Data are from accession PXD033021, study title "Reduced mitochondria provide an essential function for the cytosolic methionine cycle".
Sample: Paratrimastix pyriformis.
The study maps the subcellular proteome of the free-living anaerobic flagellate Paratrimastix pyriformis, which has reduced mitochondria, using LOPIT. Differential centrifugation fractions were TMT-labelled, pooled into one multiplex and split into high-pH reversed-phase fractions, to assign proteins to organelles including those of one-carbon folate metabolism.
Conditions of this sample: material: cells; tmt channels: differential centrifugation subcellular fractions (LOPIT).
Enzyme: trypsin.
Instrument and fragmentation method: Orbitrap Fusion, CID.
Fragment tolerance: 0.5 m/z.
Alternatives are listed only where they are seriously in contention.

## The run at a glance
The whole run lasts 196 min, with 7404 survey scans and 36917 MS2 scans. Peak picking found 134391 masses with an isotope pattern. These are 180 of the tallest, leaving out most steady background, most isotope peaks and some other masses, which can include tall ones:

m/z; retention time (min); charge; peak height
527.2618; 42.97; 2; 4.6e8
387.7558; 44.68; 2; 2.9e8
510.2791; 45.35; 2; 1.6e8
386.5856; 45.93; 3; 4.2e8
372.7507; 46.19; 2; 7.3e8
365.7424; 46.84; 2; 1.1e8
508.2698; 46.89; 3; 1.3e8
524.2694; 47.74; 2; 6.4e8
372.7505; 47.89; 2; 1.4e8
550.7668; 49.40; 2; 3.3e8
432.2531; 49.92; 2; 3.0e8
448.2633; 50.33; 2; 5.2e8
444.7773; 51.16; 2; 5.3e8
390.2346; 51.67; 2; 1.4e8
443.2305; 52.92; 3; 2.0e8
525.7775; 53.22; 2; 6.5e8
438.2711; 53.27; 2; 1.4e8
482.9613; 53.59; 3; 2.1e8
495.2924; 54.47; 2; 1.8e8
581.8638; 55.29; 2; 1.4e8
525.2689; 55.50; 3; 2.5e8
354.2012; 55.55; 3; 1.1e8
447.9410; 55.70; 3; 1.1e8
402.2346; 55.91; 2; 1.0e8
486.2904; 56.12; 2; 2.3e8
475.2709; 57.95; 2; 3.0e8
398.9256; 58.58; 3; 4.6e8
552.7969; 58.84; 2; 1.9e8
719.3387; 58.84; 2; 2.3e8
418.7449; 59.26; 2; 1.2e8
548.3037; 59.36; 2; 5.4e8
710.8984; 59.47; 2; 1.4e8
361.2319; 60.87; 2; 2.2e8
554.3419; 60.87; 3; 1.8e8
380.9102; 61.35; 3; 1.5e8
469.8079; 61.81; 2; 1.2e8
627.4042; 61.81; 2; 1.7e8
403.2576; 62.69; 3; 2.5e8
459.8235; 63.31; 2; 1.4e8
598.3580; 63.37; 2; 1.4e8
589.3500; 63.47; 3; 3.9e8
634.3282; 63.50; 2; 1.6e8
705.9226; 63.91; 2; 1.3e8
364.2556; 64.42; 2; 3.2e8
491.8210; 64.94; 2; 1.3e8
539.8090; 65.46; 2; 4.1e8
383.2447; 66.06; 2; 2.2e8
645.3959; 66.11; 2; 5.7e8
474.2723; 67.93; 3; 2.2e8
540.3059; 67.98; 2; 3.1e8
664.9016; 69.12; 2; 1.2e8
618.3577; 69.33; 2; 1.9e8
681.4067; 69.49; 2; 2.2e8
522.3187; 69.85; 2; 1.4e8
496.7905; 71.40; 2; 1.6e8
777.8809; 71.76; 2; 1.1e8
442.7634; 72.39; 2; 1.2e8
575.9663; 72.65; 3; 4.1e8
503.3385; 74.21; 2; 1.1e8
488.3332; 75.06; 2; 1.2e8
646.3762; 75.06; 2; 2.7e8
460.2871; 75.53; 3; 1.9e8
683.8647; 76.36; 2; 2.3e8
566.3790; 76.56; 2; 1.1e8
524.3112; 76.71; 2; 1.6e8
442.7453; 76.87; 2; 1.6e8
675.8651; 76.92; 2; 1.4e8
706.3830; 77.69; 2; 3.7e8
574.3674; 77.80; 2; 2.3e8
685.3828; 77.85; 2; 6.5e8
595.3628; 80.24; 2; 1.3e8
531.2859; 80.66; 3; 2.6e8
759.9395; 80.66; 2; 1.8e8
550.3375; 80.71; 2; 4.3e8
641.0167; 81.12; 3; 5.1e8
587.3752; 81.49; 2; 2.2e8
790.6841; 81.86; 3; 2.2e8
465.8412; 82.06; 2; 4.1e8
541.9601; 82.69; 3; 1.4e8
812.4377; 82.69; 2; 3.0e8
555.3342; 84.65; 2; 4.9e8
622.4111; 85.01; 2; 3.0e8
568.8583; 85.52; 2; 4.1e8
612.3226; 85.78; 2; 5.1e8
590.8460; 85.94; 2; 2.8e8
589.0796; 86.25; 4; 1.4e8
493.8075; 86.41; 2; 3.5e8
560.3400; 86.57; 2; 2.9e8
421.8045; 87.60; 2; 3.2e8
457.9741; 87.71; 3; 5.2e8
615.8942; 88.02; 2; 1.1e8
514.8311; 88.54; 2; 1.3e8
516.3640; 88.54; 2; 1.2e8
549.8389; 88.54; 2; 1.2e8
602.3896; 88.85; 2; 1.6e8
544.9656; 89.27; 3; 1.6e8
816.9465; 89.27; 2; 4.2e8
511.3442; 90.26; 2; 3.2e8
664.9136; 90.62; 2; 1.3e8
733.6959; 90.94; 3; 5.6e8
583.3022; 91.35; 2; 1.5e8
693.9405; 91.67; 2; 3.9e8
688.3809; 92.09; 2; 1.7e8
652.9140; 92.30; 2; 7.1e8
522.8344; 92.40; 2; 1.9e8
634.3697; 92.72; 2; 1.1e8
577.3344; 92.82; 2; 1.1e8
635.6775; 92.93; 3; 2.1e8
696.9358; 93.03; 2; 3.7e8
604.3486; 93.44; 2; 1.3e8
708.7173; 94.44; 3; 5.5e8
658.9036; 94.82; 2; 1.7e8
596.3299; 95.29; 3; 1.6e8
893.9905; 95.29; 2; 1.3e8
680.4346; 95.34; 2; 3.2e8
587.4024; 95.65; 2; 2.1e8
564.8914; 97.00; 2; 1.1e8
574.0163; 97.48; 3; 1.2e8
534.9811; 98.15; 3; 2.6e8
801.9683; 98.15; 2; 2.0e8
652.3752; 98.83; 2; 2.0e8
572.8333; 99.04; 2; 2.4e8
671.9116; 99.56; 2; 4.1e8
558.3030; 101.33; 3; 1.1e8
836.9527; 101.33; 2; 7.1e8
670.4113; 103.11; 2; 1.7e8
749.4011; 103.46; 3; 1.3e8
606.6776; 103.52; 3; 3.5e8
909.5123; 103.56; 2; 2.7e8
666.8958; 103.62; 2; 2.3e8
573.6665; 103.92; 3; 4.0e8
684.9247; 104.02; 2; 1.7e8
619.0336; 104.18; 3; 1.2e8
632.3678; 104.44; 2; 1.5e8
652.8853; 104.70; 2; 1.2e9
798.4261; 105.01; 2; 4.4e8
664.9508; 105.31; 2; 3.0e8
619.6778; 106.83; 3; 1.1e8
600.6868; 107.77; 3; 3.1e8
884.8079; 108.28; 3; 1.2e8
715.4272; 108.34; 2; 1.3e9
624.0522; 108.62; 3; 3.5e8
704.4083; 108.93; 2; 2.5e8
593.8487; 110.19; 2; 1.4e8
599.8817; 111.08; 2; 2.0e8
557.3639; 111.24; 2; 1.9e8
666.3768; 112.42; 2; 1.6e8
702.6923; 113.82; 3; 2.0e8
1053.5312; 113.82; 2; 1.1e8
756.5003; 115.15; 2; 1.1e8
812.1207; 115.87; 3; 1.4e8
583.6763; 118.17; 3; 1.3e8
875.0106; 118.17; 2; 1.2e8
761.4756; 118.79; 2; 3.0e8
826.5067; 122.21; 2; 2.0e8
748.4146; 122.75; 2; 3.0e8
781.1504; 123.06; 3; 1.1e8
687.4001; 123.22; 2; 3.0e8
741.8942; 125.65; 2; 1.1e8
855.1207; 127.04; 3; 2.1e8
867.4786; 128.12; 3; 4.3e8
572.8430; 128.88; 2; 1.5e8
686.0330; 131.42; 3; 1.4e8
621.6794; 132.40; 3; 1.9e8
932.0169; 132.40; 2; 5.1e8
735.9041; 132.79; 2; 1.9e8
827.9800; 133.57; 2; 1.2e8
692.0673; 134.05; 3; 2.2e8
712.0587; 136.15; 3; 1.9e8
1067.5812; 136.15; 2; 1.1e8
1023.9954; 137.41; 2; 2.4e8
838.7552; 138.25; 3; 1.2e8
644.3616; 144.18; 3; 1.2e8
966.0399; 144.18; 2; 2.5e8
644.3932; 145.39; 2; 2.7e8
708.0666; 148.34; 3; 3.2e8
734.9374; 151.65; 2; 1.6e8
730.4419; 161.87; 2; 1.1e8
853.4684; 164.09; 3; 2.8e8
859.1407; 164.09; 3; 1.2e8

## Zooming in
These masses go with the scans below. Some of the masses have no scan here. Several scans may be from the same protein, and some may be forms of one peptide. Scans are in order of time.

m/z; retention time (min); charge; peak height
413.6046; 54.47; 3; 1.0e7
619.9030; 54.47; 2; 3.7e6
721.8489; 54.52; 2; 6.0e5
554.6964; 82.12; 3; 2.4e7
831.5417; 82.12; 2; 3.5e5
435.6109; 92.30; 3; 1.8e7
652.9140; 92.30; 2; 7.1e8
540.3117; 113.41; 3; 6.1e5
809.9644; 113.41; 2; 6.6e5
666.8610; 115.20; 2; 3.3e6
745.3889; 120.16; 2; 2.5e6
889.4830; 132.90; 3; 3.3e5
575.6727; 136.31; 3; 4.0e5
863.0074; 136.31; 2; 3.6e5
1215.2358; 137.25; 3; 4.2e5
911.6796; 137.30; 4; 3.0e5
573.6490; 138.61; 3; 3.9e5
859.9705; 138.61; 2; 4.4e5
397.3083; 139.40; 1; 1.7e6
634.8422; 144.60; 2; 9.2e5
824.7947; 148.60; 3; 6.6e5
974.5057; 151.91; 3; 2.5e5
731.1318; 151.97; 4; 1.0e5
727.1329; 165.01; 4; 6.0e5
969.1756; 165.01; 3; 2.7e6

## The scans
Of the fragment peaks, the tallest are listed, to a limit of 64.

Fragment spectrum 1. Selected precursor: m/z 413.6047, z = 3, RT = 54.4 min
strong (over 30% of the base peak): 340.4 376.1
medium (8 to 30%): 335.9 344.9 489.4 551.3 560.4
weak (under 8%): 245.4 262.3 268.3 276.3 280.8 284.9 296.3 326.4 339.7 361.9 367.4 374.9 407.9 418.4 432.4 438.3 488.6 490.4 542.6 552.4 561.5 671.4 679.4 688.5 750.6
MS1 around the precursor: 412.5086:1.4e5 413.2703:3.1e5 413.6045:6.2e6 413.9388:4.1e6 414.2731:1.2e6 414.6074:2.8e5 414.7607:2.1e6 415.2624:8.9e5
Likeliest peptide: [+229.1629]-HALQAIK[+229.1629] - 99%
Labelled peaks:
245.4	y2²⁺
276.3	b3²⁺
335.9	y4-H2O²⁺
340.4	b4²⁺
344.9	y4²⁺
376.1	y1 or b5²⁺
432.4	b6²⁺
438.3	b2
489.4	y2
490.4	y2 isotope
551.3	b3
552.4	b3 isotope
560.4	y3
561.5	y3 isotope
679.4	b4
688.5	y4
750.6	b5

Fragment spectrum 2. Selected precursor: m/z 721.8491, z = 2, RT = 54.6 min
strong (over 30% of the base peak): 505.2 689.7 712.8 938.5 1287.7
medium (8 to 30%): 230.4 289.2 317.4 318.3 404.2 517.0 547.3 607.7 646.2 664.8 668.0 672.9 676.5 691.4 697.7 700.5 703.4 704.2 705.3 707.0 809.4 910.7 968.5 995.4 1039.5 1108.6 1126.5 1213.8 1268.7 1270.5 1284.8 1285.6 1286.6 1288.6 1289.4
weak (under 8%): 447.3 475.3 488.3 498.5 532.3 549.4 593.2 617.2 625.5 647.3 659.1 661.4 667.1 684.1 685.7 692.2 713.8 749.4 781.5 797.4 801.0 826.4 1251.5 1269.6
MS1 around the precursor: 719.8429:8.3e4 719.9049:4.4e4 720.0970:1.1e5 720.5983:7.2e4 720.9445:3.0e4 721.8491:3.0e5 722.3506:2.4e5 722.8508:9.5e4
Likeliest peptide: [+229.1629]-SSAGNYEGLC[+57.0215]R - 99%
Labelled peaks:
289.2	a1
404.2	b2
447.3	a3
475.3	b3
488.3	y4-NH3
505.2	y4
532.3	b4
617.2	y5-NH3
646.2	b5
712.8	p-H2O²⁺
781.5	a6
797.4	y6
809.4	b6
938.5	b7
968.5	y8
995.4	b8
1039.5	y9
1108.6	b9
1126.5	y10
1251.5	b10-NH3
1268.7	b10
1269.6	b10 isotope

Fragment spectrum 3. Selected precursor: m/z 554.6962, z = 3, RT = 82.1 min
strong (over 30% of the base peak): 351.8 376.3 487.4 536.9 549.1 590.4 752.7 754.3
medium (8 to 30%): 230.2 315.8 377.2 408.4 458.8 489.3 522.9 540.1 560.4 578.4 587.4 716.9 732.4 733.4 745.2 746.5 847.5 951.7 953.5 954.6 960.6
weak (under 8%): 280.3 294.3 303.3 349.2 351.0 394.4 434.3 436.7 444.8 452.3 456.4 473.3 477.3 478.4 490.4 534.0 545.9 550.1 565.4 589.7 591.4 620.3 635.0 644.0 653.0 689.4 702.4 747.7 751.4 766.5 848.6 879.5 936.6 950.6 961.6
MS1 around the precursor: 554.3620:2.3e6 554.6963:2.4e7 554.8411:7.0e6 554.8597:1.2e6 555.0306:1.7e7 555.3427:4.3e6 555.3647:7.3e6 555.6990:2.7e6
Likeliest peptide: [+229.1629]-K[+229.1629]DITGVTIK[+229.1629] - 99%
Labelled peaks:
294.3	b1²⁺
351.8	b2²⁺
376.3	y1
377.2	y1 isotope
408.4	b3²⁺
458.8	b4²⁺
487.4	b5²⁺
489.3	y2
490.4	y2 isotope
536.9	b6²⁺
549.1	p-H2O³⁺
578.4	b7-H2O²⁺
587.4	b1
590.4	y3
591.4	y3 isotope
644.0	b8²⁺
689.4	y4
702.4	b2
746.5	y5
847.5	y6
848.6	y6 isotope
960.6	y7
961.6	y7 isotope

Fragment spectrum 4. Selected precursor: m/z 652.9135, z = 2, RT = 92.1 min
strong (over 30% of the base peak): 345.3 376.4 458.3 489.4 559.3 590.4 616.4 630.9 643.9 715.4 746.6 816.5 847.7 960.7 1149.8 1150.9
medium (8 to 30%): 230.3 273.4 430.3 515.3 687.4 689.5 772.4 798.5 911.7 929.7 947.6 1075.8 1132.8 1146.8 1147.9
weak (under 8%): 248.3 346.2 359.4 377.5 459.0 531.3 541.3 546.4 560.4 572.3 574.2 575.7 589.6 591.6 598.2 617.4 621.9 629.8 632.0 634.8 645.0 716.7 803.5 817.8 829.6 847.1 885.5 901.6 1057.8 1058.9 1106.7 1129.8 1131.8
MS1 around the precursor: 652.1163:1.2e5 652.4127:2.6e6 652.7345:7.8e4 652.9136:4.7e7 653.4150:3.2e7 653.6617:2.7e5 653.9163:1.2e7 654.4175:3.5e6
Against scan 3, this peptide measures about 357.25 Da lighter. The peaks in common include scan 3's y1, y2, y3, y4, y5, y6 and y7. Shifted by that mass: scan 3's b2 to 345.3 (b1 here).
Likeliest peptide: [+229.1629]-DITGVTIK[+229.1629] - 99%
Labelled peaks:
345.3	b1
359.4	y1-NH3
376.4	y1
377.5	y1 isotope
430.3	a2
458.3	b2
489.4	y2
531.3	a3
541.3	b3-H2O
559.3	b3
560.4	b3 isotope
590.4	y3
591.6	y3 isotope
616.4	b4
617.4	b4 isotope
643.9	p-H2O²⁺
687.4	a5
689.5	y4
715.4	b5
746.6	y5
798.5	b6-H2O
816.5	b6
829.6	y6-H2O
847.7	y6
911.7	b7-H2O
929.7	b7
960.7	y7

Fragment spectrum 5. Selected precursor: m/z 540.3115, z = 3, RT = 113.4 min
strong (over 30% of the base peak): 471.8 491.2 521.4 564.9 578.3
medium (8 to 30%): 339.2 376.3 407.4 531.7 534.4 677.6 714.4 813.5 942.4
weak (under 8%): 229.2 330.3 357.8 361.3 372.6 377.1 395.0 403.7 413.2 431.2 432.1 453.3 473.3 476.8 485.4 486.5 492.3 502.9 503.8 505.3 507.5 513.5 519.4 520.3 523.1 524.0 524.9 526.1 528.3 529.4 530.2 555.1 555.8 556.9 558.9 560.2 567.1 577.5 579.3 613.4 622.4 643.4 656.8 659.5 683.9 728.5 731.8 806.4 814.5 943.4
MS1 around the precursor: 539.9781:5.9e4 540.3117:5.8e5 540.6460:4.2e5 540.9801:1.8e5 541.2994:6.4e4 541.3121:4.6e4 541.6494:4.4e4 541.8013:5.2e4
Likeliest peptide: [+229.1629]-NWLAVEVSDK[+229.1629] - 99%
Labelled peaks:
339.2	y4²⁺
376.3	y1
377.1	y1 isotope
403.7	y5²⁺
407.4	b5²⁺
453.3	y6²⁺
471.8	b6²⁺
473.3	y2-H2O
491.2	y2
492.3	y2 isotope
521.4	b7²⁺
530.2	b2
534.4	p-H2O³⁺
560.2	y3-H2O
564.9	b8²⁺
578.3	y3
579.3	y3 isotope
622.4	b9²⁺
643.4	b3
677.6	y4
714.4	b4
806.4	y5
813.5	b5
814.5	b5 isotope
942.4	b6
943.4	b6 isotope

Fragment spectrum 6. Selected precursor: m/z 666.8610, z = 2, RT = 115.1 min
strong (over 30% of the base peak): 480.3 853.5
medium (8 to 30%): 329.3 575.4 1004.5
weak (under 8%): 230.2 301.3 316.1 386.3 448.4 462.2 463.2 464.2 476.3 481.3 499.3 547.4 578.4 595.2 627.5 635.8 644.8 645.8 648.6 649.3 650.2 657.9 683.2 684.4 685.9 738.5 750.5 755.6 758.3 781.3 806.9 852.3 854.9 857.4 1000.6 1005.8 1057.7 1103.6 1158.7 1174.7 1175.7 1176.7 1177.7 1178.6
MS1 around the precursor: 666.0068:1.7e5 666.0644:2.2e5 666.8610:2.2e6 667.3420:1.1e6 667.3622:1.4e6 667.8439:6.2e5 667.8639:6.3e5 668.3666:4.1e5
Likeliest peptide: [+229.1629]-VFVYDFGTR - 99%
Labelled peaks:
301.3	a1
329.3	b1
463.2	y4-NH3
464.2	y4-NH3 isotope
476.3	b2
480.3	y4
481.3	y4 isotope
575.4	b3
657.9	p-H2O²⁺
738.5	b4
758.3	y6
853.5	b5
857.4	y7
1000.6	b6
1004.5	y8
1057.7	b7
1158.7	b8

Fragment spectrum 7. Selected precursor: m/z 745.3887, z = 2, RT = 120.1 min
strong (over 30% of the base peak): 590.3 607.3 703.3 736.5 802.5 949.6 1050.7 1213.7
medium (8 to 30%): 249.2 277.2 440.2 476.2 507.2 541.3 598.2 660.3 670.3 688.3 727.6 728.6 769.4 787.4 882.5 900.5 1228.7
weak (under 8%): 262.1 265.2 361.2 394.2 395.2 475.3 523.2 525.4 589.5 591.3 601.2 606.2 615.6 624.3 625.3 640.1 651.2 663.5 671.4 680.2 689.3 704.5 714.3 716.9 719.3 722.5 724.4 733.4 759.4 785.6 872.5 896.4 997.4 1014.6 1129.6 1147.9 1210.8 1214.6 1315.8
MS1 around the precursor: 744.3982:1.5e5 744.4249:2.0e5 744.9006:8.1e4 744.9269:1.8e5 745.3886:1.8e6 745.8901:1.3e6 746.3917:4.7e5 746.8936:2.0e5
Likeliest peptide: YLYTFVLNDVSR - 99%
Labelled peaks:
249.2	a2
262.1	y2
277.2	b2
361.2	y3
440.2	b3
475.3	y8²⁺
476.2	y4
523.2	b4-H2O
541.3	b4
590.3	y5
591.3	y5 isotope
607.3	y10²⁺
660.3	a5
670.3	b5-H2O
671.4	b5-H2O isotope
688.3	b5
689.3	b5 isotope
703.3	y6
704.5	y6 isotope
736.5	p-H2O²⁺
759.4	a6
769.4	b6-H2O
785.6	y7-NH3
787.4	b6
802.5	y7
872.5	a7
882.5	b7-H2O
900.5	b7
949.6	y8
997.4	b8-NH3
1014.6	b8
1050.7	y9
1129.6	b9
1213.7	y10
1214.6	y10 isotope
1228.7	b10
1315.8	b11

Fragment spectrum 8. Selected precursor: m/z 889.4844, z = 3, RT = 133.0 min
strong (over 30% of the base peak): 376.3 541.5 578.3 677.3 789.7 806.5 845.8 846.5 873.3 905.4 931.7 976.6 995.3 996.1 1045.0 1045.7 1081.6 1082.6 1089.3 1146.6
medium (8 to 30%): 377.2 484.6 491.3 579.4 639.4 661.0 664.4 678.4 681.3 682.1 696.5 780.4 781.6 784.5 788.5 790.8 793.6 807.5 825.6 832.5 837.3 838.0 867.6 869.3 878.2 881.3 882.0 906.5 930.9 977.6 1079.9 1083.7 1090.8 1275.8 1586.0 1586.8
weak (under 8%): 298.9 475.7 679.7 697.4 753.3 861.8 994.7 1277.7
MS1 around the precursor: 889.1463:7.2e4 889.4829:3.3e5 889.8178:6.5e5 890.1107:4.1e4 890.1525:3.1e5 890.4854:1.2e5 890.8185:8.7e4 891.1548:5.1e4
Against scan 5, the neutral mass is about 1047.52 Da heavier. Shared peaks include scan 5's y1, y2, y3, y4 and y5. Shifted by that mass, divided by the ion's charge: that scan's b5²⁺ to 930.9 (b14²⁺ here), b6²⁺ to 995.3 (b15²⁺ here), b7²⁺ to 1045.0 (b16²⁺ here).
Likeliest peptide: [+229.1629]-WAHESQIPVNWLAVEVSDK[+229.1629] - 99%
Labelled peaks:
376.3	y1
484.6	b6²⁺
491.3	y2
541.5	b7²⁺
578.3	y3
579.4	y3 isotope
639.4	b9²⁺
677.3	y4
678.4	y4 isotope
696.5	b10²⁺
753.3	b4
780.4	b11-H2O²⁺
784.5	y12-H2O²⁺
788.5	y5-H2O
789.7	b11²⁺
793.6	y12²⁺
806.5	y5
807.5	y5 isotope
845.8	b12²⁺
881.3	b13²⁺
905.4	y6
906.5	y6 isotope
930.9	b14²⁺
976.6	y7
977.6	y7 isotope
995.3	b15²⁺
1045.0	b16²⁺
1081.6	b7
1082.6	b7 isotope
1090.8	y17²⁺
1275.8	y9
1277.7	b9

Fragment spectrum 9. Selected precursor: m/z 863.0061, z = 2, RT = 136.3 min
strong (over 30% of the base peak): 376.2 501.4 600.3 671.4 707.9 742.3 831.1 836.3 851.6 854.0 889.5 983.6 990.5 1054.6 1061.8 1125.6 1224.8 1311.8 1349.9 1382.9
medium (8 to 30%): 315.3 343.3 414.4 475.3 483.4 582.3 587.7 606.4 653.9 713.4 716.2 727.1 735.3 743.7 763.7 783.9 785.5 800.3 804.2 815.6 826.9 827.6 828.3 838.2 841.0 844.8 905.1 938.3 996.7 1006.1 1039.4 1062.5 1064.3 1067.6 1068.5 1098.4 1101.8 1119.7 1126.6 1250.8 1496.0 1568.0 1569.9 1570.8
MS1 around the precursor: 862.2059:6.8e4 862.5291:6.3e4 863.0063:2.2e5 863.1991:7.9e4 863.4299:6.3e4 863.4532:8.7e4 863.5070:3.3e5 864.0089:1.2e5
Likeliest peptide: [+229.1629]-IASVAAFTEMVK[+229.1629] - 99%
Labelled peaks:
315.3	a1
343.3	b1
376.2	y1
414.4	b2
475.3	y2
483.4	b3-H2O
501.4	b3
582.3	b4-H2O
600.3	b4
606.4	y3
671.4	b5
735.3	y4
742.3	b6
836.3	y5
854.0	p-H2O²⁺
889.5	b7
983.6	y6
990.5	b8
1054.6	y7
1101.8	b9-H2O
1119.7	b9
1125.6	y8
1126.6	y8 isotope
1224.8	y9
1250.8	b10
1311.8	y10
1349.9	b11
1382.9	y11

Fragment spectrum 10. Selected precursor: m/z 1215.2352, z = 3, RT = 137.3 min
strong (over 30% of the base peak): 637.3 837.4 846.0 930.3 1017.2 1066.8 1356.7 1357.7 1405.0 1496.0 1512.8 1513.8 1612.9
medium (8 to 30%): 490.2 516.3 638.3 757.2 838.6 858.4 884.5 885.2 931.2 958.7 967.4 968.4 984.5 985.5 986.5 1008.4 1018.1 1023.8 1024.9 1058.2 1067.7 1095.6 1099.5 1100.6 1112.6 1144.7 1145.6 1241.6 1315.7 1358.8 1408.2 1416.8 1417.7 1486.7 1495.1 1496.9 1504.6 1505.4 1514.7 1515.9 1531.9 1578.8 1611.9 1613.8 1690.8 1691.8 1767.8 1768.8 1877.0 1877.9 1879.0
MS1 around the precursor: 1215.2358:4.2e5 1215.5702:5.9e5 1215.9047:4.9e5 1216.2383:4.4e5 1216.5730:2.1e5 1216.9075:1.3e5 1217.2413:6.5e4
Likeliest peptide: [+229.1629]-ASQPDEELDTTNC[+57.0215]SVGVVGVDEQFTVFEGER - 99%
Labelled peaks:
490.2	y4
516.3	b3
637.3	y5
638.3	y5 isotope
837.4	y7
838.6	y7 isotope
846.0	b13²⁺
884.5	y16²⁺
930.3	b15-H2O²⁺
958.7	b16-H2O²⁺
967.4	b16²⁺ or y8-NH3
984.5	y8
985.5	y8 isotope
986.5	b7
1017.2	b17²⁺
1066.8	b18²⁺
1099.5	b8
1100.6	b8 isotope
1112.6	y9
1144.7	b20²⁺
1241.6	y10
1315.7	b10
1356.7	y11
1416.8	b11
1417.7	b11 isotope
1504.6	b26²⁺
1512.8	y13
1513.8	b12-NH3
1514.7	b12-NH3 isotope
1611.9	y14
1612.9	y14 isotope
1690.8	b13
1691.8	b13 isotope
1767.8	y16
1877.0	b15

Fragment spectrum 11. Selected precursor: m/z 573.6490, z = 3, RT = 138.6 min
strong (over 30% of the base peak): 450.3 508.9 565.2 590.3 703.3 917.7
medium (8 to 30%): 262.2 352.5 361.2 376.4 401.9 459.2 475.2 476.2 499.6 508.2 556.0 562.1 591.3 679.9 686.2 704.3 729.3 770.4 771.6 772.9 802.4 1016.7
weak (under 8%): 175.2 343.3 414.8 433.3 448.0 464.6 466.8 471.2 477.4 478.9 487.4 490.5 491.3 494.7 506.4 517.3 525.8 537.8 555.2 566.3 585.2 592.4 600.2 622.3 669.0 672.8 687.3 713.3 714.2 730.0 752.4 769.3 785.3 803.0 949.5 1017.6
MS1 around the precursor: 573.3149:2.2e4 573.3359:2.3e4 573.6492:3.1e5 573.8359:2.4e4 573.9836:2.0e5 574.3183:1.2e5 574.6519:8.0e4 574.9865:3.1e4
Relative to scan 7, the neutral mass is about 229.16 Da heavier. Shared peaks include scan 7's y2, y3, y4, y5, y6, y7, y8 and y8²⁺. Shifted by that mass: scan 7's b2 to 506.4, b4 to 770.4, b6 to 1016.7.
Likeliest peptide: [+229.1629]-YLYTFVLNDVSR - 99%
Labelled peaks:
175.2	y1
262.2	y2
352.5	y6²⁺
361.2	y3
401.9	y7²⁺
459.2	y4-NH3 or b5²⁺
475.2	y8²⁺
476.2	y4
477.4	y4 isotope
506.4	b2
508.9	b6²⁺
525.8	y9²⁺
565.2	b7²⁺
590.3	y5
591.3	y5 isotope
622.3	b8²⁺
679.9	b9²⁺
703.3	y6
704.3	y6 isotope
729.3	b10²⁺
752.4	b4-H2O
770.4	b4
772.9	b11²⁺
785.3	y7-NH3
802.4	y7
949.5	y8
1016.7	b6
1017.6	b6 isotope

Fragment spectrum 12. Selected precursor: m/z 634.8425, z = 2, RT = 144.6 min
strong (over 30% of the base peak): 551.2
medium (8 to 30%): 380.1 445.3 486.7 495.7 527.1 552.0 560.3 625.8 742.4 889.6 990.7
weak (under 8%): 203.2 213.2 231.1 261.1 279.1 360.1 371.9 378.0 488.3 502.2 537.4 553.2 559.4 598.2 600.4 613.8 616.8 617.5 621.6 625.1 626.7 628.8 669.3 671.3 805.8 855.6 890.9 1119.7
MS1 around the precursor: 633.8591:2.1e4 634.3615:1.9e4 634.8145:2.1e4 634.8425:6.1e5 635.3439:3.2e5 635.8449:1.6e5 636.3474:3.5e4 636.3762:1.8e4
Compared with scan 9, the neutral mass is about 456.33 Da lighter. Recurring here: scan 9's b4, b5, b6, b7, b8 and b9. Moved by the same mass: that scan's y4 to 279.1 (y2 here), y5 to 380.1 (y3 here), y6 to 527.1 (y4 here), y7 to 598.2 (y5 here), y8 to 669.3 (y6 here).
Likeliest peptide: [+229.1629]-IASVAAFTEM - 99%
Labelled peaks:
261.1	y2-H2O
279.1	y2
380.1	y3
527.1	y4
598.2	y5
600.4	b4
625.8	p-H2O²⁺
669.3	y6
671.3	b5
742.4	b6
889.6	b7
990.7	b8
1119.7	b9

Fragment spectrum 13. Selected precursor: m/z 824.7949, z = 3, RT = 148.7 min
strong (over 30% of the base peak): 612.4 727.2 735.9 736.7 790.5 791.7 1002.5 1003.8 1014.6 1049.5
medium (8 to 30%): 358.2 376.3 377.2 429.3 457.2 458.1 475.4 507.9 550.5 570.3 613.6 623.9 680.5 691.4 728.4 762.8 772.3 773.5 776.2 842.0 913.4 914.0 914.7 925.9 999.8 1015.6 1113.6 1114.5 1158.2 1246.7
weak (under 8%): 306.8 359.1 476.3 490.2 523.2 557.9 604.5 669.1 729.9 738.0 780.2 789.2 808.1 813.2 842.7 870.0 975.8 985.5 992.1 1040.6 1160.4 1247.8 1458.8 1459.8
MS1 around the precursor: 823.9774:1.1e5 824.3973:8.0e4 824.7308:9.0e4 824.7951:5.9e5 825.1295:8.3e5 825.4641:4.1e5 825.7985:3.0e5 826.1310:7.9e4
Likeliest peptide: [+229.1629]-FINSVPDPFLVTWDHVK[+229.1629] - 99%
Labelled peaks:
306.8	y3²⁺
358.2	y1-H2O
376.3	y1
457.2	y5²⁺ or y2-H2O
475.4	y2
476.3	y2 isotope
490.2	b2
507.9	y6²⁺
550.5	b8²⁺
604.5	b3
612.4	y3
623.9	b9²⁺ or y14³⁺
680.5	b10²⁺
691.4	b4
729.9	b11²⁺
735.9	y10²⁺
790.5	b5
791.7	b5 isotope
842.0	y12²⁺
913.4	y5
985.5	b7-NH3
992.1	y15²⁺
999.8	b15²⁺
1002.5	b7
1014.6	y6
1015.6	y6 isotope
1049.5	b16²⁺
1113.6	y7
1114.5	y7 isotope
1246.7	b9
1247.8	b9 isotope
1458.8	b11
1459.8	b11 isotope

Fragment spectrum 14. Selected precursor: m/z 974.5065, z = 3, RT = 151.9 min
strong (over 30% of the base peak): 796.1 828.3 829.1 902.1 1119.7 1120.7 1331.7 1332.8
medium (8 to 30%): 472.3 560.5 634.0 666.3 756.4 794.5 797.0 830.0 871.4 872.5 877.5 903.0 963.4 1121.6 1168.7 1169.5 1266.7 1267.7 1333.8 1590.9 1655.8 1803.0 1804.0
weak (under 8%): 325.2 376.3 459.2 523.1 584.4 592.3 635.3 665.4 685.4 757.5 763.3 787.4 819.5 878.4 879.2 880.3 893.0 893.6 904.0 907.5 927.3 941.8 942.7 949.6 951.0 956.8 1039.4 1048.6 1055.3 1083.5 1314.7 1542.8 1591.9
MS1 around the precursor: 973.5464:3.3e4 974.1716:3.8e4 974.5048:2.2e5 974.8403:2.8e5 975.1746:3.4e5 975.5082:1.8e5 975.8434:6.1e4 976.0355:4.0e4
Likeliest peptide: [+229.1629]-AAEALADPAEYPNLFPDLEAAM[+15.9949]K[+229.1629] - 99%
Labelled peaks:
376.3	y1
560.5	y8²⁺
634.0	y9²⁺
665.4	y4
666.3	b11²⁺
685.4	b5
756.4	b6
794.5	y5
796.1	y12²⁺
819.5	b14-H2O²⁺
828.3	b14²⁺
871.4	b7
872.5	b7 isotope
877.5	y13²⁺
893.0	b15-H2O²⁺
902.1	b15²⁺
907.5	y6
1083.5	y17²⁺
1119.7	y8
1120.7	y8 isotope
1168.7	b10
1169.5	b10 isotope
1266.7	y9
1267.7	y9 isotope
1331.7	b11
1332.8	b11 isotope
1542.8	b13
1590.9	y12
1591.9	y12 isotope
1655.8	b14
1803.0	b15
1804.0	b15 isotope

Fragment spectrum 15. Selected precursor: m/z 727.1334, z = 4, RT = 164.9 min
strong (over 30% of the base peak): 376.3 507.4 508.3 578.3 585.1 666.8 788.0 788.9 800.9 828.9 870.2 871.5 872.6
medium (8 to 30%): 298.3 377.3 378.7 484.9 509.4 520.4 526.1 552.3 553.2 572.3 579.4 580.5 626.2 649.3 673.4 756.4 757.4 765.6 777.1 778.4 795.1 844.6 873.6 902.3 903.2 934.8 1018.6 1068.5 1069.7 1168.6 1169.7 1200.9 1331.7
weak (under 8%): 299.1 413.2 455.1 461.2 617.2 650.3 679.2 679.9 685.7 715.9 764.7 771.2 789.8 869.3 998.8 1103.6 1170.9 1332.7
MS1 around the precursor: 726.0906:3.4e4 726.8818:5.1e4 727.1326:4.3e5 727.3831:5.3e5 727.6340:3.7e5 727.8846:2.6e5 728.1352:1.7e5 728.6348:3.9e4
Relative to scan 14, the neutral mass is about 15.99 Da lighter. Recurring here: that scan's b6, b7, b10, b11, b11²⁺, b15²⁺ and y1. Shifted by that mass, divided by the ion's charge: scan 14's y4 to 649.3, y5 to 778.4, y8 to 1103.6, y8²⁺ to 552.3, y12²⁺ to 788.0.
Likeliest peptide: [+229.1629]-AAEALADPAEYPNLFPDLEAAMK[+229.1629] - 99%
Labelled peaks:
376.3	y1
377.3	y1 isotope
378.7	b6²⁺
484.9	b8²⁺
507.4	y2
508.3	y2 isotope
520.4	b9²⁺
552.3	y8²⁺
572.3	b4
578.3	y3
579.4	y3 isotope
649.3	y4
666.8	b11²⁺
756.4	b6
778.4	y5
788.0	y12²⁺
828.9	b14²⁺
871.5	b7
872.6	b7 isotope
902.3	b15²⁺
1103.6	y8
1168.6	b10
1331.7	b11
1332.7	b11 isotope

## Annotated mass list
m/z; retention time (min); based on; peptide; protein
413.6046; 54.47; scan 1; [+229.1629]-HALQAIK[+229.1629]; Proteasome subunit alpha type (A0ABQ8UI99)
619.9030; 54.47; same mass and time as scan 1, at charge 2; [+229.1629]-HALQAIK[+229.1629]; Proteasome subunit alpha type (A0ABQ8UI99)
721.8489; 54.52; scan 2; [+229.1629]-SSAGNYEGLC[+57.0215]R; Coatomer subunit beta (A0ABQ8U621)
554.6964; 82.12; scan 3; [+229.1629]-K[+229.1629]DITGVTIK[+229.1629]; Large subunit ribosomal protein L38e (A0ABQ8UC90)
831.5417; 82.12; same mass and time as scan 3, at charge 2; [+229.1629]-K[+229.1629]DITGVTIK[+229.1629]; Large subunit ribosomal protein L38e (A0ABQ8UC90)
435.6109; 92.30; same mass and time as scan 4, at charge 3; [+229.1629]-DITGVTIK[+229.1629]; Large subunit ribosomal protein L38e (A0ABQ8UC90)
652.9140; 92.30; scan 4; [+229.1629]-DITGVTIK[+229.1629]; Large subunit ribosomal protein L38e (A0ABQ8UC90)
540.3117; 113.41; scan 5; [+229.1629]-NWLAVEVSDK[+229.1629]; Proteasome subunit alpha type (A0ABQ8UI99)
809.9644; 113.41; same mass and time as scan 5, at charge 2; [+229.1629]-NWLAVEVSDK[+229.1629]; Proteasome subunit alpha type (A0ABQ8UI99)
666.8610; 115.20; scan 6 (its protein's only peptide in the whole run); [+229.1629]-VFVYDFGTR; tRNA (Guanine-N(7)-)-methyltransferase subunit TRM82 (A0ABQ8U8L1) (rests on one peptide)
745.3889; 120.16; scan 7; YLYTFVLNDVSR; Large subunit ribosomal protein L38e (A0ABQ8UC90)
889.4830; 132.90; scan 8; [+229.1629]-WAHESQIPVNWLAVEVSDK[+229.1629]; Proteasome subunit alpha type (A0ABQ8UI99)
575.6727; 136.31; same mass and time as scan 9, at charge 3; [+229.1629]-IASVAAFTEMVK[+229.1629]; Large subunit ribosomal protein L38e (A0ABQ8UC90)
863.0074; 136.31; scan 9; [+229.1629]-IASVAAFTEMVK[+229.1629]; Large subunit ribosomal protein L38e (A0ABQ8UC90)
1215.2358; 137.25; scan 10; [+229.1629]-ASQPDEELDTTNC[+57.0215]SVGVVGVDEQFTVFEGER; Proteasome subunit alpha type (A0ABQ8UI99)
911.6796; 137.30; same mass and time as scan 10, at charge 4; [+229.1629]-ASQPDEELDTTNC[+57.0215]SVGVVGVDEQFTVFEGER; Proteasome subunit alpha type (A0ABQ8UI99)
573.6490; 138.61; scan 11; [+229.1629]-YLYTFVLNDVSR; Large subunit ribosomal protein L38e (A0ABQ8UC90)
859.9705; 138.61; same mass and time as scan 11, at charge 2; [+229.1629]-YLYTFVLNDVSR; Large subunit ribosomal protein L38e (A0ABQ8UC90)
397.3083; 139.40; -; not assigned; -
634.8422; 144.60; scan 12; [+229.1629]-IASVAAFTEM; Large subunit ribosomal protein L38e (A0ABQ8UC90)
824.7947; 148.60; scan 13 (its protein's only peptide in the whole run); [+229.1629]-FINSVPDPFLVTWDHVK[+229.1629]; G protein gamma domain-containing protein (A0ABQ8UIW3) (rests on one peptide)
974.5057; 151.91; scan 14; [+229.1629]-AAEALADPAEYPNLFPDLEAAM[+15.9949]K[+229.1629]; Coatomer subunit beta (A0ABQ8U621)
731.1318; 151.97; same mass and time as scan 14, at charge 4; [+229.1629]-AAEALADPAEYPNLFPDLEAAM[+15.9949]K[+229.1629]; Coatomer subunit beta (A0ABQ8U621)
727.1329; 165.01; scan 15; [+229.1629]-AAEALADPAEYPNLFPDLEAAMK[+229.1629]; Coatomer subunit beta (A0ABQ8U621)
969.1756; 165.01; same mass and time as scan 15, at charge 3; [+229.1629]-AAEALADPAEYPNLFPDLEAAMK[+229.1629]; Coatomer subunit beta (A0ABQ8U621)

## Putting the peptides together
- Scans 1, 5, 8 and 10: 4 peptides of Proteasome subunit alpha type (PAPYR_5725, A0ABQ8UI99). These scans cover residues 92-110 and 185-222 of its 237 residues.
- Scans 2, 14 and 15: 2 peptides of Coatomer subunit beta (PAPYR_10406, A0ABQ8U621). These scans cover residues 72-82 and 192-214 of its 408 residues.
- Scans 3, 4, 7, 9, 11 and 12: 5 peptides of Large subunit ribosomal protein L38e (PAPYR_7711, A0ABQ8UC90). These scans cover residues 5-16, 18-26 and 41-52 of its 69 residues.